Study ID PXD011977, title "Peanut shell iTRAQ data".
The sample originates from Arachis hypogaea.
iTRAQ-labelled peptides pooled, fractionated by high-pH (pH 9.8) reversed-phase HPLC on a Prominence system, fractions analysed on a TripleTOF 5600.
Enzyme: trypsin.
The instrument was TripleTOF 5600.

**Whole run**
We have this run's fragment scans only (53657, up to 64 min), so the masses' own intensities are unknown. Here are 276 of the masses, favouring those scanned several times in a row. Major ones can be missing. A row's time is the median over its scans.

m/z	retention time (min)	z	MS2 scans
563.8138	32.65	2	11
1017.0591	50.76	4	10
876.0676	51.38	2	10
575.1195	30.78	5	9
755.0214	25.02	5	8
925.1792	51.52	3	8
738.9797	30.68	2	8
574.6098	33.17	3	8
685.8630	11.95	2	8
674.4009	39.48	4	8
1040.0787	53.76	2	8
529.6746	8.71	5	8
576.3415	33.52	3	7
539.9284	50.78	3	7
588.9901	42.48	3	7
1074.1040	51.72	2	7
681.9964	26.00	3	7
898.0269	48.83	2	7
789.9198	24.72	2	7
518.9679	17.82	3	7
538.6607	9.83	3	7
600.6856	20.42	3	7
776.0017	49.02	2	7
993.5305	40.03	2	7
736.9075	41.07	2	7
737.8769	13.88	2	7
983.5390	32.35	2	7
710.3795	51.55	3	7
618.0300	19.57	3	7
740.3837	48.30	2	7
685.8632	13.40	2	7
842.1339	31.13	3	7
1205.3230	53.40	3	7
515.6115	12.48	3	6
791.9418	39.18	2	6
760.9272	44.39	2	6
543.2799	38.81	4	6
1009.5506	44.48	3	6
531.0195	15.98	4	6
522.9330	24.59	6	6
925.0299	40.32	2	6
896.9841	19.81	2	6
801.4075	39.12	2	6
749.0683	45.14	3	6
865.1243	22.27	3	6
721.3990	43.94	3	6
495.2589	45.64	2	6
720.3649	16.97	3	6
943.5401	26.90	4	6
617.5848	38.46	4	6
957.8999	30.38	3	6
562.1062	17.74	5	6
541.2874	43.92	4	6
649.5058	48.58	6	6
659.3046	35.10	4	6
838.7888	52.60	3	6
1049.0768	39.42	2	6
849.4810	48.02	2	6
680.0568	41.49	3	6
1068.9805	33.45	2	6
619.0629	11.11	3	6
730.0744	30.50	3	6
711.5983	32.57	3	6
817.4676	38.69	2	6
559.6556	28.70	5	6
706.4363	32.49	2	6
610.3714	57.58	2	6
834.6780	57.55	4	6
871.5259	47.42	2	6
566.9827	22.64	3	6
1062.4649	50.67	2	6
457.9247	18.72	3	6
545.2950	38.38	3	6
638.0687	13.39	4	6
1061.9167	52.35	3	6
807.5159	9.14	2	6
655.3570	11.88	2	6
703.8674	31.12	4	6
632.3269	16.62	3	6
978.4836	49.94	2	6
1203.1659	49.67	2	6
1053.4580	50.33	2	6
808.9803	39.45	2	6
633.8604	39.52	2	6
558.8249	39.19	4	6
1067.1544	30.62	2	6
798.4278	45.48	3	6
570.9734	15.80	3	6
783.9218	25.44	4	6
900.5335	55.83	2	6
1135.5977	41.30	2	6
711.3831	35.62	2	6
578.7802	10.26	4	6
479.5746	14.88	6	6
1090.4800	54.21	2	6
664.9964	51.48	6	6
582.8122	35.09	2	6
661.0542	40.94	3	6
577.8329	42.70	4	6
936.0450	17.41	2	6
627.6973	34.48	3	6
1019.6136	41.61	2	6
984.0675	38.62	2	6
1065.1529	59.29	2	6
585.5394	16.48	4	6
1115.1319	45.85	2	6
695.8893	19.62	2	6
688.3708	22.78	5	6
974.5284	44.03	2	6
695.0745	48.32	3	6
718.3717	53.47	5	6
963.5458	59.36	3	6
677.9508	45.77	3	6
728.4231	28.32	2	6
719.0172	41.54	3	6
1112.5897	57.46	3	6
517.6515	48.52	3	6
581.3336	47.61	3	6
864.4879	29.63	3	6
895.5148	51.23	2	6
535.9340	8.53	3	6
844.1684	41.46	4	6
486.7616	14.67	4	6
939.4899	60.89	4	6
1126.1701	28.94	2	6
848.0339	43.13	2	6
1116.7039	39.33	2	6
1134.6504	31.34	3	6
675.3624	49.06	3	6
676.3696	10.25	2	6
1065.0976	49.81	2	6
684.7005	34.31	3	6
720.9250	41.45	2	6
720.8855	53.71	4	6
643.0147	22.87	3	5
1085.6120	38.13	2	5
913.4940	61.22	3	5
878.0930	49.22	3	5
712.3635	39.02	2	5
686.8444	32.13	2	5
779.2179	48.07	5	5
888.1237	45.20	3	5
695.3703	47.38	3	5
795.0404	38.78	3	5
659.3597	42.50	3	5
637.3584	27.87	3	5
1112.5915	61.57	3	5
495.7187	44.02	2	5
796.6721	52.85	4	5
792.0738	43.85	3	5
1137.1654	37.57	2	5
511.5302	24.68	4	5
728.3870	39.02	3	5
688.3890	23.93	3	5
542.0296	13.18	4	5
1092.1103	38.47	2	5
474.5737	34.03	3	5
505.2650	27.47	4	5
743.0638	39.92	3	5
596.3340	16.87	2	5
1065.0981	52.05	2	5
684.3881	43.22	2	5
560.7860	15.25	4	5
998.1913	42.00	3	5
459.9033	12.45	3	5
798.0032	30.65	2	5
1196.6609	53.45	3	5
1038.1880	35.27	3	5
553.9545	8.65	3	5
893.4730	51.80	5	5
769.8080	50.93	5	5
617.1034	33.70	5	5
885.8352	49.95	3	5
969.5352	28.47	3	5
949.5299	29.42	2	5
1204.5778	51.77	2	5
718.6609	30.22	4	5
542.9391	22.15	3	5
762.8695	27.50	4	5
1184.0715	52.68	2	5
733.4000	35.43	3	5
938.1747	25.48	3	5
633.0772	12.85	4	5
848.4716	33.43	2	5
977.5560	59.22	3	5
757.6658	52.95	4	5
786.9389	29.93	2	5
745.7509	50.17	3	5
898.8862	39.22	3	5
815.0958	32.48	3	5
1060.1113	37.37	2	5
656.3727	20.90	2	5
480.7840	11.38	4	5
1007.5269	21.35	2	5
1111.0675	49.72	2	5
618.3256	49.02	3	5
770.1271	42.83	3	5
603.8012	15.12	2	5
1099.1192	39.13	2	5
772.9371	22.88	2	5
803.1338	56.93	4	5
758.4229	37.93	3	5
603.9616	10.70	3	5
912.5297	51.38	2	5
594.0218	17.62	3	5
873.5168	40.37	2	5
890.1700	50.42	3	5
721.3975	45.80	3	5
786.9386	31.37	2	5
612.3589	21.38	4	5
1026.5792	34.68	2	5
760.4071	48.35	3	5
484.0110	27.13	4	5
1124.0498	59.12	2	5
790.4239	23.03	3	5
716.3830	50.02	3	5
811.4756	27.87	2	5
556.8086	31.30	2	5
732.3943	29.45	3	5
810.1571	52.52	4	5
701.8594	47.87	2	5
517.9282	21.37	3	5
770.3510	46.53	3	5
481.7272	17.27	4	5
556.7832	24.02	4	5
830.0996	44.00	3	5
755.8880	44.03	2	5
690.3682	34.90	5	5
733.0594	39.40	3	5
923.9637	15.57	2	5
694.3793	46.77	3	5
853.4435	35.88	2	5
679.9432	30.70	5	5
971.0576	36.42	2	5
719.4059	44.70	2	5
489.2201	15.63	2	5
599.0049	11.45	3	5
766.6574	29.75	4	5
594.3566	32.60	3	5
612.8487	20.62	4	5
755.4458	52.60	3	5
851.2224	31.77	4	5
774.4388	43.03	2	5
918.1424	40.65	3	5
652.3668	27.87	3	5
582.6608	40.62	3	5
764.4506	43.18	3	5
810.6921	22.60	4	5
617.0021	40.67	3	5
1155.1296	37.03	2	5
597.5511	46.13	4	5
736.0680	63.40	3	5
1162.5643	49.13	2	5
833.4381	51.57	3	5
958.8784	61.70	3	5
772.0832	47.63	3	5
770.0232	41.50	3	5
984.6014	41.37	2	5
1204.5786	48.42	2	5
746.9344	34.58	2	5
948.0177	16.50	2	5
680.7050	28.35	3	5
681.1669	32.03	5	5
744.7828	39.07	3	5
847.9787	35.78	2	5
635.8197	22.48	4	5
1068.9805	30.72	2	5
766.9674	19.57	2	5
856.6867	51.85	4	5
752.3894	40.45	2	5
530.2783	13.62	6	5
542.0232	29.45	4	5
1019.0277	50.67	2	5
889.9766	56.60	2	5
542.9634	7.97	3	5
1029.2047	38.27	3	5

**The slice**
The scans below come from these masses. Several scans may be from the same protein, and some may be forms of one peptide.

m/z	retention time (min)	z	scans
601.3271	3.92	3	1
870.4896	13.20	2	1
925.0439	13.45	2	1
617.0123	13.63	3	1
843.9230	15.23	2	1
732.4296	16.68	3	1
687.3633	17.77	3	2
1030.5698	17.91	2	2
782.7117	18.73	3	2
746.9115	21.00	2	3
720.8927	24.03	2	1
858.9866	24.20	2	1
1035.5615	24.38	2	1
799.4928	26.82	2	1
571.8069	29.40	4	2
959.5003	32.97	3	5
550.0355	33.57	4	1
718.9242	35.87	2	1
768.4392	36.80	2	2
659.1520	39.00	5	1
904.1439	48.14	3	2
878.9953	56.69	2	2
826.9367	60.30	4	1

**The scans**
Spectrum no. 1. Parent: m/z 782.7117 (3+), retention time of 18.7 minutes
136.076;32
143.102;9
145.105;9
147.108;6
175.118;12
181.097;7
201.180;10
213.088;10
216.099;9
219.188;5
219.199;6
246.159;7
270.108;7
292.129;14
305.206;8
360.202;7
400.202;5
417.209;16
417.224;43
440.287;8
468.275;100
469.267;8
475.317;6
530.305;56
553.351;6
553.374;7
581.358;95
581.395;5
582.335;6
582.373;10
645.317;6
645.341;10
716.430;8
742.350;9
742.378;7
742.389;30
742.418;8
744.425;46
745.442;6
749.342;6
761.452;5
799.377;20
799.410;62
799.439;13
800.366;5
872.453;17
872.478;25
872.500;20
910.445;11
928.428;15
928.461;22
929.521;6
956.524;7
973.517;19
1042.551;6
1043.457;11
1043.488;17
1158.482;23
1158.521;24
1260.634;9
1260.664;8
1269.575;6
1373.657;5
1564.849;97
Interpreted peaks:
| m/z | ion |
|---|---|
| 175.118 | y1 +R |
| 246.159 | y2 +A |
| 360.202 | y3 +N |
| 417.224 | y4 +G |
| 530.305 | y5 +L |
| 645.341 | y6 +D |
| 742.389 | y7 +P |
| 799.410 | y8 +G |
| 400.202 | y8^2 |
| 928.461 | y9 +E |
| 1043.488 | y10 +D |
| 1158.521 | y11 +D |
| 468.275 | b1 +(itraq8)-Y |
| 581.358 | b2 +I |
| 744.425 | b3 +Y |
| 872.478 | b4 +Q |
| 973.517 | b5 +T |
| 910.445 | y9-H2O |
| 956.524 | b5-NH3 |
| 1042.551 | b6-H2O |
| 440.287 | a1 |
| 553.374 | a2 |
| 716.430 | a3 |
| 213.088 | internal-PD |
| 216.099 | internal-SQ |
| 270.108 | internal-GPD |
| 292.129 | internal-YQ |
| 136.076 | Y immonium |
Candidate: (itraq8)-YIYQTSQDDEGPDLGNAR [confident]

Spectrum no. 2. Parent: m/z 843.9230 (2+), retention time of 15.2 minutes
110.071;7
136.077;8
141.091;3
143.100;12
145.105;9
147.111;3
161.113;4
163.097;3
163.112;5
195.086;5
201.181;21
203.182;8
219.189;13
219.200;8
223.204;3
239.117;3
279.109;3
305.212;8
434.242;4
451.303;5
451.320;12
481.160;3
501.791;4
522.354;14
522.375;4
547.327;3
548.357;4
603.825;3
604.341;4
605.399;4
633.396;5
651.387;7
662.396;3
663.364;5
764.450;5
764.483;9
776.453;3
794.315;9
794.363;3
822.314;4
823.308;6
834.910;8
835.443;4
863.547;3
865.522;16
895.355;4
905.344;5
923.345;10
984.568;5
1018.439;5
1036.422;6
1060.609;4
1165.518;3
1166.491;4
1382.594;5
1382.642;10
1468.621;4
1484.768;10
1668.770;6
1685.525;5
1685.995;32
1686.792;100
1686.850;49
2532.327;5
Interpreted peaks:
| m/z | ion |
|---|---|
| 451.320 | y1 +K(itraq8) |
| 522.354 | y2 +A |
| 651.387 | y3 +E |
| 764.483 | y4 +L |
| 865.522 | y5 +T |
| 501.791 | y6^2 +H |
| 1484.768 | y10 |
| 481.160 | b4 |
| 822.314 | b7 +FGH |
| 923.345 | b8 +T |
| 1036.422 | b9 +L |
| 633.396 | y3-H2O |
| 984.568 | y6-H2O |
| 905.344 | b8-H2O |
| 1018.439 | b9-H2O |
| 895.355 | a8 |
| 834.910 | p-H2O^2 |
| 110.071 | H immonium |
| 136.077 | Y immonium |
| 305.212 | tag ion |
Candidate: SDYDFGHTLEAK(itraq8) [confident]

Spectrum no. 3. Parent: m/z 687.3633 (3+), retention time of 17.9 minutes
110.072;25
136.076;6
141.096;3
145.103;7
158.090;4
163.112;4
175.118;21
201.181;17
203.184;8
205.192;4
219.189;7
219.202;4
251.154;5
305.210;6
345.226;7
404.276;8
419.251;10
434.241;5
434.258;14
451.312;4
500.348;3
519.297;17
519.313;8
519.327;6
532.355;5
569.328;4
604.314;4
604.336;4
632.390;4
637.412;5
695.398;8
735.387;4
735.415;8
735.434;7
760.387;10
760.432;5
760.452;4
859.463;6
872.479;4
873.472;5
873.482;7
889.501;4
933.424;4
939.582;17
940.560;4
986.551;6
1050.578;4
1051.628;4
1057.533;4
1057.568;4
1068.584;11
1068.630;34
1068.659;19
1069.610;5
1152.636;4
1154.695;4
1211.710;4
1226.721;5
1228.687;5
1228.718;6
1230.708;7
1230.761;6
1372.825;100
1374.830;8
Interpreted peaks:
| m/z | ion |
|---|---|
| 175.118 | y1 +R |
| 760.387 | y7 |
| 859.463 | y8 +V |
| 1057.568 | y10 +PT |
| 404.276 | b1 +(itraq8)-V |
| 519.313 | b2 +D |
| 632.390 | b3 +I |
| 760.452 | b4 +Q |
| 889.501 | b5 +E |
| 158.090 | y1-NH3 |
| 872.479 | b5-NH3 |
Candidate: (itraq8)-VDIQENPTVATAENVR [fairly confident]

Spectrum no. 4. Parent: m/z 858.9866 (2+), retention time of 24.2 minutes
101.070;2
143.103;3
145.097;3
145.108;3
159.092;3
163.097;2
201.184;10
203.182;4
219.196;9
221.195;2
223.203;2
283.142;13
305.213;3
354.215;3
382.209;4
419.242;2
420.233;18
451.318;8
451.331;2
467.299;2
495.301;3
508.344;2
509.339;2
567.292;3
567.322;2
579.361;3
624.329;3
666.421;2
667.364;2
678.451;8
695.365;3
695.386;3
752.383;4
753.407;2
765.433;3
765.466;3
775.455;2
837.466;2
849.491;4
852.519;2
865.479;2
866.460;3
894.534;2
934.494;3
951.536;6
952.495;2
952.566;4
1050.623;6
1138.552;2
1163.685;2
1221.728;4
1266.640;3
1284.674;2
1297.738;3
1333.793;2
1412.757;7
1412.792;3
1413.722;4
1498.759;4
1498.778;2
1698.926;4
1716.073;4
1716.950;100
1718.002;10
Interpreted peaks:
| m/z | ion |
|---|---|
| 451.318 | y1 +K(itraq8) |
| 765.466 | y3 +WQ |
| 1297.738 | y9 |
| 420.233 | b1 +(itraq8)-D |
| 624.329 | b3 +FG |
| 695.365 | b4 +A |
| 752.383 | b5 +G |
| 865.479 | b6 +L |
| 952.495 | b7 +S |
| 1266.640 | b9 +WQ |
| 567.322 | y8-NH3^2 |
| 934.494 | b7-H2O |
| 1716.950 | p |
| 101.070 | Q immonium |
| 159.092 | W immonium |
| 305.213 | tag ion |
Candidate: (itraq8)-DFGAGLSWQK(itraq8) [confident]

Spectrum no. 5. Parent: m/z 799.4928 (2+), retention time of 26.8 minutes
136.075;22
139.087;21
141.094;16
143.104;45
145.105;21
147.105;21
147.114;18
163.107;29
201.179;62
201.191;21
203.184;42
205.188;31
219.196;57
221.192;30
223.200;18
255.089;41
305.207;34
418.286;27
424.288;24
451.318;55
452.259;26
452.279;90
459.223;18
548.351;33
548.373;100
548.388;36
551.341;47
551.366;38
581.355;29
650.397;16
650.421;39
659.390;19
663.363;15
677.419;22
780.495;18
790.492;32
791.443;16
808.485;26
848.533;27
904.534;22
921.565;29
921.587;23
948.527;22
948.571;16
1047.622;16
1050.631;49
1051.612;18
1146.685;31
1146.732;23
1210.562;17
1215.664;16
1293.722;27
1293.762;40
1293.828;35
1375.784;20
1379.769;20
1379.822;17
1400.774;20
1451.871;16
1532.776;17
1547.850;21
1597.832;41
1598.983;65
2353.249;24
Interpreted peaks:
| m/z | ion |
|---|---|
| 451.318 | y1 +K(itraq8) |
| 548.373 | y2 +P |
| 677.419 | y3 +E |
| 790.492 | y4 +L |
| 948.571 | y6 +SA |
| 1047.622 | y7 +V |
| 1146.685 | y8 +V |
| 452.279 | b1 +(itraq8)-F |
| 551.341 | b2 +V |
| 650.421 | b3 +V |
| 808.485 | b5 +SA |
| 921.565 | b6 +L |
| 1050.631 | b7 +E |
| 424.288 | a1 |
| 780.495 | a5 |
Candidate: (itraq8)-FVVSALEPK(itraq8) [confident]

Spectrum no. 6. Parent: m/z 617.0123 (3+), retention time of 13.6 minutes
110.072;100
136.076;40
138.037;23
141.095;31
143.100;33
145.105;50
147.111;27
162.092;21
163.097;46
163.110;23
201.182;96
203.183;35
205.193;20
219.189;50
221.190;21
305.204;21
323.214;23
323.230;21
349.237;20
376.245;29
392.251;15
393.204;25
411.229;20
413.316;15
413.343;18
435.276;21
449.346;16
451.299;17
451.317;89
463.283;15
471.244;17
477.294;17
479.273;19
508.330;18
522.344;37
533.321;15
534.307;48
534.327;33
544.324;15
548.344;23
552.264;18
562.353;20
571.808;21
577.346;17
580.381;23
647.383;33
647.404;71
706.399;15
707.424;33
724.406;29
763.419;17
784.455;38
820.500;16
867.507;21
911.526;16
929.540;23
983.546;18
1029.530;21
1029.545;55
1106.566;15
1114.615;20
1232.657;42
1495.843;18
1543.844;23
Interpreted peaks:
| m/z | ion |
|---|---|
| 451.317 | y1 +K(itraq8) |
| 707.424 | y4 +NAA |
| 392.251 | b1 +(itraq8)-S |
| 463.283 | b2 +A |
| 534.327 | b3 +A |
| 647.404 | b4 +L |
| 784.455 | b5 +H |
| 1029.545 | b7 +MN |
| 571.808 | b8^2 +I |
| 110.072 | H immonium |
Candidate: (itraq8)-SAALHMNINAAK(itraq8) [confident]

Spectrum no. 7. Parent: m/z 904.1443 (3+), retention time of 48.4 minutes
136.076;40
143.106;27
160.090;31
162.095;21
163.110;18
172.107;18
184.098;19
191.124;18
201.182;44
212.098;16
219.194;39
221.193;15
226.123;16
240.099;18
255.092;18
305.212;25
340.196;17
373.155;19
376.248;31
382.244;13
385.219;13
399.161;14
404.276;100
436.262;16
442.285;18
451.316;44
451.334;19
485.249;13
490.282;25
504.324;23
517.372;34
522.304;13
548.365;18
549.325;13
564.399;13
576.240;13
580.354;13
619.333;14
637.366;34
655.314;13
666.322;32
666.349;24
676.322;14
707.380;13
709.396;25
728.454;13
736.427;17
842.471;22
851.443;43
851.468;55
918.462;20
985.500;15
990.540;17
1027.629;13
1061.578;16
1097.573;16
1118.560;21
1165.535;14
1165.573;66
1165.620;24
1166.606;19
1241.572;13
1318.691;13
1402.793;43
Interpreted peaks:
| m/z | ion |
|---|---|
| 666.349 | y5 |
| 1165.573 | y10 |
| 376.248 | b1 +(itraq8)-A |
| 637.366 | b3 +NF |
| 736.427 | b4 +V |
| 851.468 | b5 +D |
| 1061.578 | b7 +PL |
| 1318.691 | b9 +EQ |
| 305.212 | tag ion |
Candidate: (itraq8)-ANFVDPLEQQVPVTSDGFWTR [fairly confident]

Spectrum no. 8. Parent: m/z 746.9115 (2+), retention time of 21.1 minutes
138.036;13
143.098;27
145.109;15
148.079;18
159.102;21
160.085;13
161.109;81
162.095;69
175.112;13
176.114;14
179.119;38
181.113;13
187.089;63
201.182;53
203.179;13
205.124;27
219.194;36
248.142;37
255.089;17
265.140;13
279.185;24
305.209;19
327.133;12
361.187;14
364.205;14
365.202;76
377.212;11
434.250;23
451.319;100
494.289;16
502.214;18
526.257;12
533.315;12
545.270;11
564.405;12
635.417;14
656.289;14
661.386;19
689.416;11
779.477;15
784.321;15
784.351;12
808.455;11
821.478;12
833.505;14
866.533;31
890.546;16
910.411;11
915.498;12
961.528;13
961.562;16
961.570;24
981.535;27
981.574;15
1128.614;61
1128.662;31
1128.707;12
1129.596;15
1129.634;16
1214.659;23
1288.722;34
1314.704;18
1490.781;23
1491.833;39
Interpreted peaks: -
Candidate: no reliable match

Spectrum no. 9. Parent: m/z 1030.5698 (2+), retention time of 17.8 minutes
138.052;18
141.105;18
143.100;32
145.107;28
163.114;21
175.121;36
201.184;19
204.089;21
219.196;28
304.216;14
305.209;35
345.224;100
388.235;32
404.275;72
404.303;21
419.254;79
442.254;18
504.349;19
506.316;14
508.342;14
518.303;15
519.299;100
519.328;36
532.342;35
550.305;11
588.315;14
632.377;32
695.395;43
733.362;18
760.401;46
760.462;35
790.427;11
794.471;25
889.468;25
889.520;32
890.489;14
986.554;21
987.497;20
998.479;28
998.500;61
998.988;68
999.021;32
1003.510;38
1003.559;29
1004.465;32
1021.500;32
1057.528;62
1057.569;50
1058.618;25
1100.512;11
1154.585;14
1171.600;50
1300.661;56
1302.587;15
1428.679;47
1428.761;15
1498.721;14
Same neutral mass as scan 3, at another charge and at about the same time. Recurring here: that scan's b4, y1, y7 and y10.
Interpreted peaks:
| m/z | ion |
|---|---|
| 175.121 | y1 +R |
| 388.235 | y3 +NV |
| 588.315 | y5 +AE |
| 760.401 | y7 +AT |
| 1057.569 | y10 +PTV |
| 1171.600 | y11 +N |
| 1300.661 | y12 +E |
| 760.462 | b4 |
| 1003.559 | b6 +EN |
| 1154.585 | y11-NH3 |
Candidate: (itraq8)-VDIQENPTVATAENVR [confident]

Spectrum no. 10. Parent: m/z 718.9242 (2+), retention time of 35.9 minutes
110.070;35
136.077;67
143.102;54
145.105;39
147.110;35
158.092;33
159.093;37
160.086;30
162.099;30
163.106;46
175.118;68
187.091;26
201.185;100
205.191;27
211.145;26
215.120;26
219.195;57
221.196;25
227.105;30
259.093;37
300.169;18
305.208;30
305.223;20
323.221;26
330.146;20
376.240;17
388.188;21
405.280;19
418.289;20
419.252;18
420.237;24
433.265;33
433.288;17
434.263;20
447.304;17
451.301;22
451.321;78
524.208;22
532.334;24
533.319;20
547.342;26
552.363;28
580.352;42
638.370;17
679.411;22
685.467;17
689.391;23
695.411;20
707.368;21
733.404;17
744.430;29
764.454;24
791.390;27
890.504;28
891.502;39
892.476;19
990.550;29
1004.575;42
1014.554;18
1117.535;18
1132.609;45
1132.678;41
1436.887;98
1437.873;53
Interpreted peaks:
| m/z | ion |
|---|---|
| 175.118 | y1 +R |
| 744.430 | y7 |
| 891.502 | y8 +F |
| 1004.575 | y9 +L |
| 433.265 | b1 +(itraq8)-Q |
| 764.454 | b4 +LFA |
| 158.092 | y1-NH3 |
| 405.280 | a1 |
| 305.208 | tag ion |
Candidate: (itraq8)-QLFAVLQSAR [fairly confident]

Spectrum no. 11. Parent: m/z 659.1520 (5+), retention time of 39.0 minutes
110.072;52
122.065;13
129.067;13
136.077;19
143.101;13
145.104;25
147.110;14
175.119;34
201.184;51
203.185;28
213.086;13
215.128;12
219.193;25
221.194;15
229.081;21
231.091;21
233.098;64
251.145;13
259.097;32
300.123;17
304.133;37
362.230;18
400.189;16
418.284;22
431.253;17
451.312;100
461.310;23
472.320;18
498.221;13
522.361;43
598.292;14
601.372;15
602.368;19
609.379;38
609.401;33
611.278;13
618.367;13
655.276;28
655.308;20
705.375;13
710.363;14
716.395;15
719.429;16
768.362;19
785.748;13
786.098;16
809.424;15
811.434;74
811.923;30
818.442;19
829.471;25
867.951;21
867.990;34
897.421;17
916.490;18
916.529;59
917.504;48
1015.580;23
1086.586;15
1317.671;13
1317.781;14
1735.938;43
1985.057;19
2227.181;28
Interpreted peaks:
| m/z | ion |
|---|---|
| 451.312 | y1 +K(itraq8) |
| 522.361 | y2 +A |
| 609.379 | y3 +S |
| 418.284 | b1 +(itraq8)-L |
| 705.375 | b10^2 |
| 811.434 | b12^2 +PD |
| 867.951 | b13^2 +L |
| 1985.057 | b15 +HL |
| 2227.181 | b17 +LE |
| 785.748 | b18^3 +Q |
| 809.424 | b19^3 +A |
| 719.429 | y4-H2O |
| 110.072 | H immonium |
Candidate: (itraq8)-LQTSFGSDRIPDLHLLEQAEQSAK(itraq8) [fairly confident]

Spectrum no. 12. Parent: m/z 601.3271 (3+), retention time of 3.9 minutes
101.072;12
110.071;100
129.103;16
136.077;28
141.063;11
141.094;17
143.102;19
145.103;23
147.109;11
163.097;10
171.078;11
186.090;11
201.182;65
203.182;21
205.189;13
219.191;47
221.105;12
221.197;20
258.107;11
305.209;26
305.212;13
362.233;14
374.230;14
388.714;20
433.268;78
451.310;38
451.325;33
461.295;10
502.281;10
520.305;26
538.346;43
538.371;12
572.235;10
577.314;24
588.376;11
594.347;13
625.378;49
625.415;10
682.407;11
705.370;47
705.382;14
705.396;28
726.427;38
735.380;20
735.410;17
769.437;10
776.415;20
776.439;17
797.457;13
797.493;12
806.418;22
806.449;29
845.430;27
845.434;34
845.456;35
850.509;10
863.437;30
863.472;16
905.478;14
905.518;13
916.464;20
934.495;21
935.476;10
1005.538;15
Interpreted peaks:
| m/z | ion |
|---|---|
| 451.325 | y1 +K(itraq8) |
| 538.346 | y2 +S |
| 625.378 | y3 +S |
| 726.427 | y4 +T |
| 797.457 | y5 +A |
| 433.268 | b1 +(itraq8)-Q |
| 520.305 | b2 +S |
| 577.314 | b3 +G |
| 705.382 | b4 +Q |
| 776.415 | b5 +A |
| 863.437 | b6 +S |
| 934.495 | b7 +A |
| 1005.538 | b8 +A |
| 850.509 | y6-H2O |
| 502.281 | b2-H2O |
| 845.434 | b6-H2O |
| 916.464 | b7-H2O |
| 305.212 | tag ion |
Candidate: (itraq8)-QSGQASAAATSSK(itraq8) [confident]

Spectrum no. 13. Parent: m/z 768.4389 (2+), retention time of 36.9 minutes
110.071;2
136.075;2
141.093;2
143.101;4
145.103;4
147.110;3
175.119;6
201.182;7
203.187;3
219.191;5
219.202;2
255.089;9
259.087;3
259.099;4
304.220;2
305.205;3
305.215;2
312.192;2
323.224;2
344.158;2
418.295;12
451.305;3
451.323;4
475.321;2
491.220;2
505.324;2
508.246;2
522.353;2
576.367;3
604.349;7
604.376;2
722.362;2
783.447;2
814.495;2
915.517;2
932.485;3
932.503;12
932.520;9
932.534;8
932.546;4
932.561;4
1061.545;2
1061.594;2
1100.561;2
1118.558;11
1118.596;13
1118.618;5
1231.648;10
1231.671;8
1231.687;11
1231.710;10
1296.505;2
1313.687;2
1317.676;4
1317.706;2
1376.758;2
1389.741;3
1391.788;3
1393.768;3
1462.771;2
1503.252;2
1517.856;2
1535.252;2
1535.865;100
Interpreted peaks:
| m/z | ion |
|---|---|
| 175.119 | y1 +R |
| 508.246 | y4 +FGE |
| 932.520 | y8 |
| 1061.545 | y9 +E |
| 1118.596 | y10 +G |
| 418.295 | b1 +(itraq8)-L |
| 475.321 | b2 +G |
| 604.349 | b3 +E |
| 814.495 | b5 +PI |
| 344.158 | y3-NH3 |
| 491.220 | y4-NH3 |
| 1100.561 | y10-H2O |
| 576.367 | a3 |
| 1535.865 | p |
Candidate: (itraq8)-LGEPITLFGER [confident]

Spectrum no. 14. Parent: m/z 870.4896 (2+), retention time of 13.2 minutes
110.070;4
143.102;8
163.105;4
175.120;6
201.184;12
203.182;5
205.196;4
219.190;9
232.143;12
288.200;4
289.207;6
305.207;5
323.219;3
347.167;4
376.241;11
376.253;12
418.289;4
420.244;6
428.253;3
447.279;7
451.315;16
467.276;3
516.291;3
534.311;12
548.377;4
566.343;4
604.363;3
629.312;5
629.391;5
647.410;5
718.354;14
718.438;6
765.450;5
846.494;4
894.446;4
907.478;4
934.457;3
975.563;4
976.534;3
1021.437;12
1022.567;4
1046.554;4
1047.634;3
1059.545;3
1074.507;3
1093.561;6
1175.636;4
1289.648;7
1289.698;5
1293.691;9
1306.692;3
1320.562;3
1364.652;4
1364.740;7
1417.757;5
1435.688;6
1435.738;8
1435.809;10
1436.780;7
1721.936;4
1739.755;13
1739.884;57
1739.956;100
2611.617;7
Interpreted peaks:
| m/z | ion |
|---|---|
| 451.315 | y1 +K(itraq8) |
| 566.343 | y2 +D |
| 765.450 | y4 +AQ |
| 1093.561 | y7 +AQE |
| 1293.691 | y9 +SL |
| 1364.740 | y10 +A |
| 376.253 | b1 +(itraq8)-A |
| 447.279 | b2 +A |
| 534.311 | b3 +S |
| 647.410 | b4 +L |
| 718.438 | b5 +A |
| 846.494 | b6 +Q |
| 1289.648 | b10 |
| 629.391 | b4-H2O |
Candidate: (itraq8)-AASLAQEAQDK(itraq8) [confident]

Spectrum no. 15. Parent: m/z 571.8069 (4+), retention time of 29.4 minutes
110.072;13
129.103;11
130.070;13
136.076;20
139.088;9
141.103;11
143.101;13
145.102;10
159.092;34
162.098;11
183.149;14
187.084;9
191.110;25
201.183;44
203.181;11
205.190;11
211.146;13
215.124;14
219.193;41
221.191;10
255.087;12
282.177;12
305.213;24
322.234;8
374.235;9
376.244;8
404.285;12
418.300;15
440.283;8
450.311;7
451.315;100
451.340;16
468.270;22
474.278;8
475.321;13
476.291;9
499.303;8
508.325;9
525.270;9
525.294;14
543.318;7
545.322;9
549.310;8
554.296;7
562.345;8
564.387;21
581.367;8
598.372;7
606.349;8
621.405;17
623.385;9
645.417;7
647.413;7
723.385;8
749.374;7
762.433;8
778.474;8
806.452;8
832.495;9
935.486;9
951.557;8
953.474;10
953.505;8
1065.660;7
Interpreted peaks:
| m/z | ion |
|---|---|
| 451.315 | y1 +K(itraq8) |
| 564.387 | y2 +I |
| 468.270 | b1 +(itraq8)-Y |
| 525.294 | b2 +G |
| 723.385 | b4 +PT |
| 953.474 | b6 +TE |
| 935.486 | b6-H2O |
| 440.283 | a1 |
| 282.177 | internal-PLA |
| 136.076 | Y immonium |
Candidate: (itraq8)-YGPTTEPLAIEDEIK(itraq8) [fairly confident]

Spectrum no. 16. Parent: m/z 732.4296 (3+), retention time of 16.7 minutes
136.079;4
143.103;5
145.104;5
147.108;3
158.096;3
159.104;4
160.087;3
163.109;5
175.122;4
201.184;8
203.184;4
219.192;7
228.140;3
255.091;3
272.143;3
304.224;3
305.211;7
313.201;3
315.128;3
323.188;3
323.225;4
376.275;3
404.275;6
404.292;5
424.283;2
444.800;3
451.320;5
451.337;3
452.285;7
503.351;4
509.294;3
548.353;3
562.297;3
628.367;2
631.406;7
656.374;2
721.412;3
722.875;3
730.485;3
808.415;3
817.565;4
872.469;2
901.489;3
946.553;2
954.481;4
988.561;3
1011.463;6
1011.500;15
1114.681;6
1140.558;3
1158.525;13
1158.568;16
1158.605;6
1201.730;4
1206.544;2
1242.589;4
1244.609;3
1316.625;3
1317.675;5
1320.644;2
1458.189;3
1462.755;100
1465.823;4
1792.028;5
Interpreted peaks:
| m/z | ion |
|---|---|
| 175.122 | y1 +R |
| 817.565 | y4 +PLK(itraq8) |
| 444.800 | y5^2 +A |
| 1114.681 | y7 +PE |
| 1201.730 | y8 +S |
| 1465.823 | y10 +YT |
| 1792.028 | y13 +VQV |
| 404.275 | b1 +(itraq8)-V |
| 503.351 | b2 +V |
| 631.406 | b3 +Q |
| 730.485 | b4 +V |
| 305.211 | tag ion |
Candidate: (itraq8)-VVQVYTSPEAPLK(itraq8)R [fairly confident]

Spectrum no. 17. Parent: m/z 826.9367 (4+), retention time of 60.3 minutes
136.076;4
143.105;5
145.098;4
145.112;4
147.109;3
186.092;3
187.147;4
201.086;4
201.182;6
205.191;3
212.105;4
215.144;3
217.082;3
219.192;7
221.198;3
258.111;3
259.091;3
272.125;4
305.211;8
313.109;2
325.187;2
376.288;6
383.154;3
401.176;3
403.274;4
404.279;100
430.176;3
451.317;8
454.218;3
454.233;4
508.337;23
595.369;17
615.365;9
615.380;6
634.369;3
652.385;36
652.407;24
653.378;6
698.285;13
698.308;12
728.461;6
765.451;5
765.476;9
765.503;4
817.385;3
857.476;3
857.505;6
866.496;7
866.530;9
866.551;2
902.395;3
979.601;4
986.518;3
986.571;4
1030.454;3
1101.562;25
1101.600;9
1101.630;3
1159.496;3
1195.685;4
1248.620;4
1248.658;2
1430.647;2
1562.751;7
Interpreted peaks:
| m/z | ion |
|---|---|
| 451.317 | y1 +K(itraq8) |
| 508.337 | y2 +G |
| 595.369 | y3 +S |
| 652.385 | y4 +G |
| 765.476 | y5 +L |
| 866.530 | y6 +T |
| 979.601 | y7 +L |
| 1195.685 | y9 +SE |
| 404.279 | b1 +(itraq8)-V |
| 615.380 | b3 +PN |
| 728.461 | b4 +L |
| 857.505 | b5 +E |
| 1101.562 | b7 +ED |
| 1248.658 | b8 +F |
| 1562.751 | b11 +GQE |
| 376.288 | a1 |
| 201.086 | internal-EA |
| 212.105 | internal-PN |
| 217.082 | internal-SE |
| 259.091 | internal-EE |
| 272.125 | internal-EAA |
| 325.187 | internal-PNL |
| 136.076 | Y immonium |
| 305.211 | tag ion |
Candidate: (itraq8)-VPNLEEDFGQEAAEYLSELTLGSGK(itraq8) [confident]

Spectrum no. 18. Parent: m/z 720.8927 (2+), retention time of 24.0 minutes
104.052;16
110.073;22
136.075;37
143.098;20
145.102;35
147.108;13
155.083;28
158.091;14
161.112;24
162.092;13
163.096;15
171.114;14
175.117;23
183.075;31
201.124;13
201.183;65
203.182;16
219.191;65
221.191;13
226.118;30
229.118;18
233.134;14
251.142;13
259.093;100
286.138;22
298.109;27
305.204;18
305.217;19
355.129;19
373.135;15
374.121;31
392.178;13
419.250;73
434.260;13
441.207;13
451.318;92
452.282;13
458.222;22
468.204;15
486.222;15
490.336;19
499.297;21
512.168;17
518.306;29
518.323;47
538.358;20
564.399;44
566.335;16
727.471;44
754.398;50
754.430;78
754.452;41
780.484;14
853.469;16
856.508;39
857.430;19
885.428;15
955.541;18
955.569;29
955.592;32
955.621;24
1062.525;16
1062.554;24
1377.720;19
Interpreted peaks:
| m/z | ion |
|---|---|
| 451.318 | y1 +K(itraq8) |
| 564.399 | y2 +L |
| 727.471 | y3 +Y |
| 856.508 | y4 +E |
| 955.569 | y5 +V |
| 373.135 | b4 |
| 486.222 | b5 +I |
| 183.075 | b2-H2O |
| 298.109 | b3-H2O |
| 355.129 | b4-H2O |
| 468.204 | b5-H2O |
| 458.222 | a5 |
| 286.138 | internal-DGI |
| 392.178 | internal-VEY |
| 136.075 | Y immonium |
Candidate: EADGIVEYLK(itraq8) [confident]

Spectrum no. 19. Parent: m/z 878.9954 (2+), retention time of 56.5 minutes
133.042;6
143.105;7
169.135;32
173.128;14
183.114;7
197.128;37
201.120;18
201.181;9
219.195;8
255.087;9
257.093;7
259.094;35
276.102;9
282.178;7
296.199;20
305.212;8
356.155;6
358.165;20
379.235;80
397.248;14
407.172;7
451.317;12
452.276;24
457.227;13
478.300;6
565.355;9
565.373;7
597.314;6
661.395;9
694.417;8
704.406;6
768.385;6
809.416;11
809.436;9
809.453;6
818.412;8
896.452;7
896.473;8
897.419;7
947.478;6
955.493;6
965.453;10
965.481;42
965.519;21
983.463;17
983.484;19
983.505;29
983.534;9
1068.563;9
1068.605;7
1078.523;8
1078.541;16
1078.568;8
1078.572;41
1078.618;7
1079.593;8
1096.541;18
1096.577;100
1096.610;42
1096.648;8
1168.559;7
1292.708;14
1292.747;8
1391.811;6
Interpreted peaks:
| m/z | ion |
|---|---|
| 661.395 | y6 |
| 452.276 | b1 +(itraq8)-F |
| 565.373 | b2 +I |
| 694.417 | b3 +E |
| 809.436 | b4 +D |
| 896.473 | b5 +S |
| 983.505 | b6 +S |
| 1096.577 | b7 +I |
| 1292.708 | b9 +PV |
| 965.481 | b6-H2O |
| 1078.572 | b7-H2O |
| 296.199 | internal-PVV |
| 358.165 | internal-IED |
| 397.248 | internal-SIPV |
| 305.212 | tag ion |
Candidate: (itraq8)-FIEDSSIPVVTVF [confident]

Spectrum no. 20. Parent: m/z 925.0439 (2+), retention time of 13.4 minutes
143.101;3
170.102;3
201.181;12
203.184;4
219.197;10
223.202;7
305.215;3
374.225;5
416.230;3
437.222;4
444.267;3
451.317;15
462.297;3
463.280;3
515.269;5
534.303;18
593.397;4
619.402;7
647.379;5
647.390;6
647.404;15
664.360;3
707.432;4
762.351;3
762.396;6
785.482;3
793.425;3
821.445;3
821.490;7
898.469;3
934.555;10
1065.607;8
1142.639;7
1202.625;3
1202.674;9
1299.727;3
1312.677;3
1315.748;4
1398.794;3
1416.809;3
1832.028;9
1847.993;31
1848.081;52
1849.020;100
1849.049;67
The same neutral mass as scan 6, at another charge and at about the same time. Recurring here: scan 6's b2, b4, y1 and y4.
Interpreted peaks:
| m/z | ion |
|---|---|
| 451.317 | y1 +K(itraq8) |
| 593.397 | y3 +AA |
| 707.432 | y4 +N |
| 934.555 | y6 +NI |
| 1065.607 | y7 +M |
| 1202.674 | y8 +H |
| 1315.748 | y9 +L |
| 463.280 | b2 +(itraq8)-SA |
| 647.404 | b4 +AL |
| 515.269 | b7^2 +HMN |
| 1142.639 | b8 +I |
| 664.360 | b10^2 +NA |
| 1849.049 | p |
| 305.215 | tag ion |
Candidate: (itraq8)-SAALHMNINAAK(itraq8) [confident]

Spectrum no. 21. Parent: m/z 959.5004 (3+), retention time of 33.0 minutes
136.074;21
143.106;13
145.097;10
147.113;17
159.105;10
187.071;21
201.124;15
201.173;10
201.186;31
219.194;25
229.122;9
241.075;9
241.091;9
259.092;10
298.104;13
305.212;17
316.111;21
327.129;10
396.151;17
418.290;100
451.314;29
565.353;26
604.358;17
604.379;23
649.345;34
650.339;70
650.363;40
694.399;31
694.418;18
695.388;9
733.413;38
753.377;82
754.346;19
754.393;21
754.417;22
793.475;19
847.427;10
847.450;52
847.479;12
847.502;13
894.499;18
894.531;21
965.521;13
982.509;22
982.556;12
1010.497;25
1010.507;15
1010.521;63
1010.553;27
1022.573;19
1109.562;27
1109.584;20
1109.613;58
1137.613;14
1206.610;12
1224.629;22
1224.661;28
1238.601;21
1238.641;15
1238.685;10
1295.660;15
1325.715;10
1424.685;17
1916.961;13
Interpreted peaks:
| m/z | ion |
|---|---|
| 451.314 | y1 +K(itraq8) |
| 565.353 | y2 +N |
| 694.399 | y3 +E |
| 793.475 | y4 +V |
| 894.531 | y5 +T |
| 1022.573 | y7 +GA |
| 1137.613 | y8 +N(deam) |
| 1224.629 | y9 +S |
| 418.290 | b1 +(itraq8)-I |
| 604.379 | b2 +W |
| 733.413 | b3 +E |
| 847.450 | b4 +N |
| 1010.521 | b5 +Y |
| 1109.584 | b6 +V |
| 1238.641 | b7 +E |
| 1295.660 | b8 +G |
| 1424.685 | b9 +E |
| 1206.610 | y9-H2O |
| 316.111 | internal-EGE |
| 136.074 | Y immonium |
| 305.212 | tag ion |
Candidate: (itraq8)-IWENYVEGEEVSN(deam)GATVENK(itraq8) [fairly confident]

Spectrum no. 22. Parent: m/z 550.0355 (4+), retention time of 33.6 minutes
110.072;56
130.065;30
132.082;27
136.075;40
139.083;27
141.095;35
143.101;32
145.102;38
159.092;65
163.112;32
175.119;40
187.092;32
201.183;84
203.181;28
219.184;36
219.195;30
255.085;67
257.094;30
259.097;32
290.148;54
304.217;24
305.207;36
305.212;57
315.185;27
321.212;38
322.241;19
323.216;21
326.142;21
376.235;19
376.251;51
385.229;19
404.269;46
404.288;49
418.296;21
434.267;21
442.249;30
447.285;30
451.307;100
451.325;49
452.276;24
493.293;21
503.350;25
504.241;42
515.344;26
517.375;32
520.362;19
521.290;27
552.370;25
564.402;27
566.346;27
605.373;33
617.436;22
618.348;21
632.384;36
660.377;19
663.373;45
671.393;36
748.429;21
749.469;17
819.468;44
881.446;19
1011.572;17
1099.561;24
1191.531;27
Interpreted peaks: -
Candidate: unknown

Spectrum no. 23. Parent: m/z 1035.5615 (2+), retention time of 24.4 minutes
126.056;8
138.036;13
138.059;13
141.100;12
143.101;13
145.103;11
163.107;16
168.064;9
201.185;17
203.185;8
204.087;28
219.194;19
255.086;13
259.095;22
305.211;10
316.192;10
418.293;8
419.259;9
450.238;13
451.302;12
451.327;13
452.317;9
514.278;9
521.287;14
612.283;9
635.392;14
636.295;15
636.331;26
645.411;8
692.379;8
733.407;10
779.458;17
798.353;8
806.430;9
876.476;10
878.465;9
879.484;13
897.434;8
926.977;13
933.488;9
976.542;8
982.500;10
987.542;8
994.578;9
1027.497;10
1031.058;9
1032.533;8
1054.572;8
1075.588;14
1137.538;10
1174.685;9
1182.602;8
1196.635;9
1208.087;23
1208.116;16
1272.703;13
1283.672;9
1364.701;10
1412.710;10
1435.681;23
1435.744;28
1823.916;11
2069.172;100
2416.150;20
Interpreted peaks:
| m/z | ion |
|---|---|
| 451.327 | y1 +K(itraq8) |
| 635.392 | y3 +PS |
| 733.407 | b4 |
| 1435.744 | b10 |
| 879.484 | y5-H2O |
| 976.542 | y6-H2O |
| 305.211 | tag ion |
Candidate: (itraq8)-EEVAEITPFDPSK(itraq8) [doubtful]

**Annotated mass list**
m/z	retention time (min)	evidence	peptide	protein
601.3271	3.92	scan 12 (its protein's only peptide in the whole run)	(itraq8)-QSGQASAAATSSK(itraq8)	Btz domain-containing protein (A0A445CIL1) (rests on one peptide)
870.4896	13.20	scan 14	(itraq8)-AASLAQEAQDK(itraq8)	NAD(P)-binding domain-containing protein (A0A445A9P7)
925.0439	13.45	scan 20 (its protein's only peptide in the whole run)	(itraq8)-SAALHMNINAAK(itraq8)	T-complex protein 1 subunit zeta (A0A445D9Y2) (rests on one peptide)
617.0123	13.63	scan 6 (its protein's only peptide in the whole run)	(itraq8)-SAALHMNINAAK(itraq8)	T-complex protein 1 subunit zeta (A0A445D9Y2) (rests on one peptide)
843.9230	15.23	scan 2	SDYDFGHTLEAK(itraq8)	Protein disulfide-isomerase (A0A445C9Y8)
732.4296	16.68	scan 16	(itraq8)-VVQVYTSPEAPLK(itraq8)R	NAD(P)-binding domain-containing protein (A0A445A9P7)
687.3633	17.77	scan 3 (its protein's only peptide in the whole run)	(itraq8)-VDIQENPTVATAENVR	Uncharacterized protein (A0A445CI97) (rests on one peptide)
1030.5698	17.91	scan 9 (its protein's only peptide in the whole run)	(itraq8)-VDIQENPTVATAENVR	Uncharacterized protein (A0A445CI97) (rests on one peptide)
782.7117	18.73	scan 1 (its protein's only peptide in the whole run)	(itraq8)-YIYQTSQDDEGPDLGNAR	Electron transfer flavoprotein subunit alpha (A0A445DZ72) (rests on one peptide)
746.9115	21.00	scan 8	unlabelled	-
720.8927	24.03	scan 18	EADGIVEYLK(itraq8)	Protein disulfide-isomerase (A0A445C9Y8)
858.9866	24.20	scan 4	(itraq8)-DFGAGLSWQK(itraq8)	NAD(P)-binding domain-containing protein (A0A445A9P7)
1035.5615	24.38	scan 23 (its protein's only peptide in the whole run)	(itraq8)-EEVAEITPFDPSK(itraq8) (only a guess)	Eukaryotic translation initiation factor 2 subunit beta (A0A445EVB2), if the peptide is right (rests on one peptide)
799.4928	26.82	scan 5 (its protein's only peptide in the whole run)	(itraq8)-FVVSALEPK(itraq8)	Nicalin (A0A445AAF9) (rests on one peptide)
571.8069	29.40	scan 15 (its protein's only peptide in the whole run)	(itraq8)-YGPTTEPLAIEDEIK(itraq8)	Glutathione peroxidase (A0A444YH15) (rests on one peptide)
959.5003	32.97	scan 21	(itraq8)-IWENYVEGEEVSN(deam)GATVENK(itraq8)	Ribonuclease (A0A444ZY78)
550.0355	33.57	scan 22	unlabelled	-
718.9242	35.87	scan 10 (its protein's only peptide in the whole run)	(itraq8)-QLFAVLQSAR	Uncharacterized protein (A0A444WSZ1) (rests on one peptide)
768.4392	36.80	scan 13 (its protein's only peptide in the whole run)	(itraq8)-LGEPITLFGER	Pre-mRNA processing factor 4 (PRP4)-like domain-containing protein (A0A445CLW3) (rests on one peptide)
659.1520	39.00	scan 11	(itraq8)-LQTSFGSDRIPDLHLLEQAEQSAK(itraq8)	Ribonuclease (A0A444ZY78)
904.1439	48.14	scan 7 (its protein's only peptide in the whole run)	(itraq8)-ANFVDPLEQQVPVTSDGFWTR	Aluminum-activated malate transporter (A0A445A2M1) (rests on one peptide)
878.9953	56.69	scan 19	(itraq8)-FIEDSSIPVVTVF	Protein disulfide-isomerase (A0A445C9Y8)
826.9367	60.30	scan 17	(itraq8)-VPNLEEDFGQEAAEYLSELTLGSGK(itraq8)	Ribonuclease (A0A444ZY78)

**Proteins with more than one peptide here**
- Scans 2, 18 and 19: 3 peptides of Protein disulfide-isomerase (Ahy_A07g033739, A0A445C9Y8). These scans cover residues 132-141, 192-203 and 241-253 of its 509 residues.
- Scans 4, 14 and 16: 3 peptides of NAD(P)-binding domain-containing protein (Ahy_B03g068348, A0A445A9P7). These scans cover residues 327-340, 401-411 and 428-437 of its 522 residues.
- Scans 11, 17 and 21: 3 peptides of Ribonuclease (Ahy_B03g063846, A0A444ZY78). These scans cover residues 676-699, 705-724 and 853-877 of its 983 residues.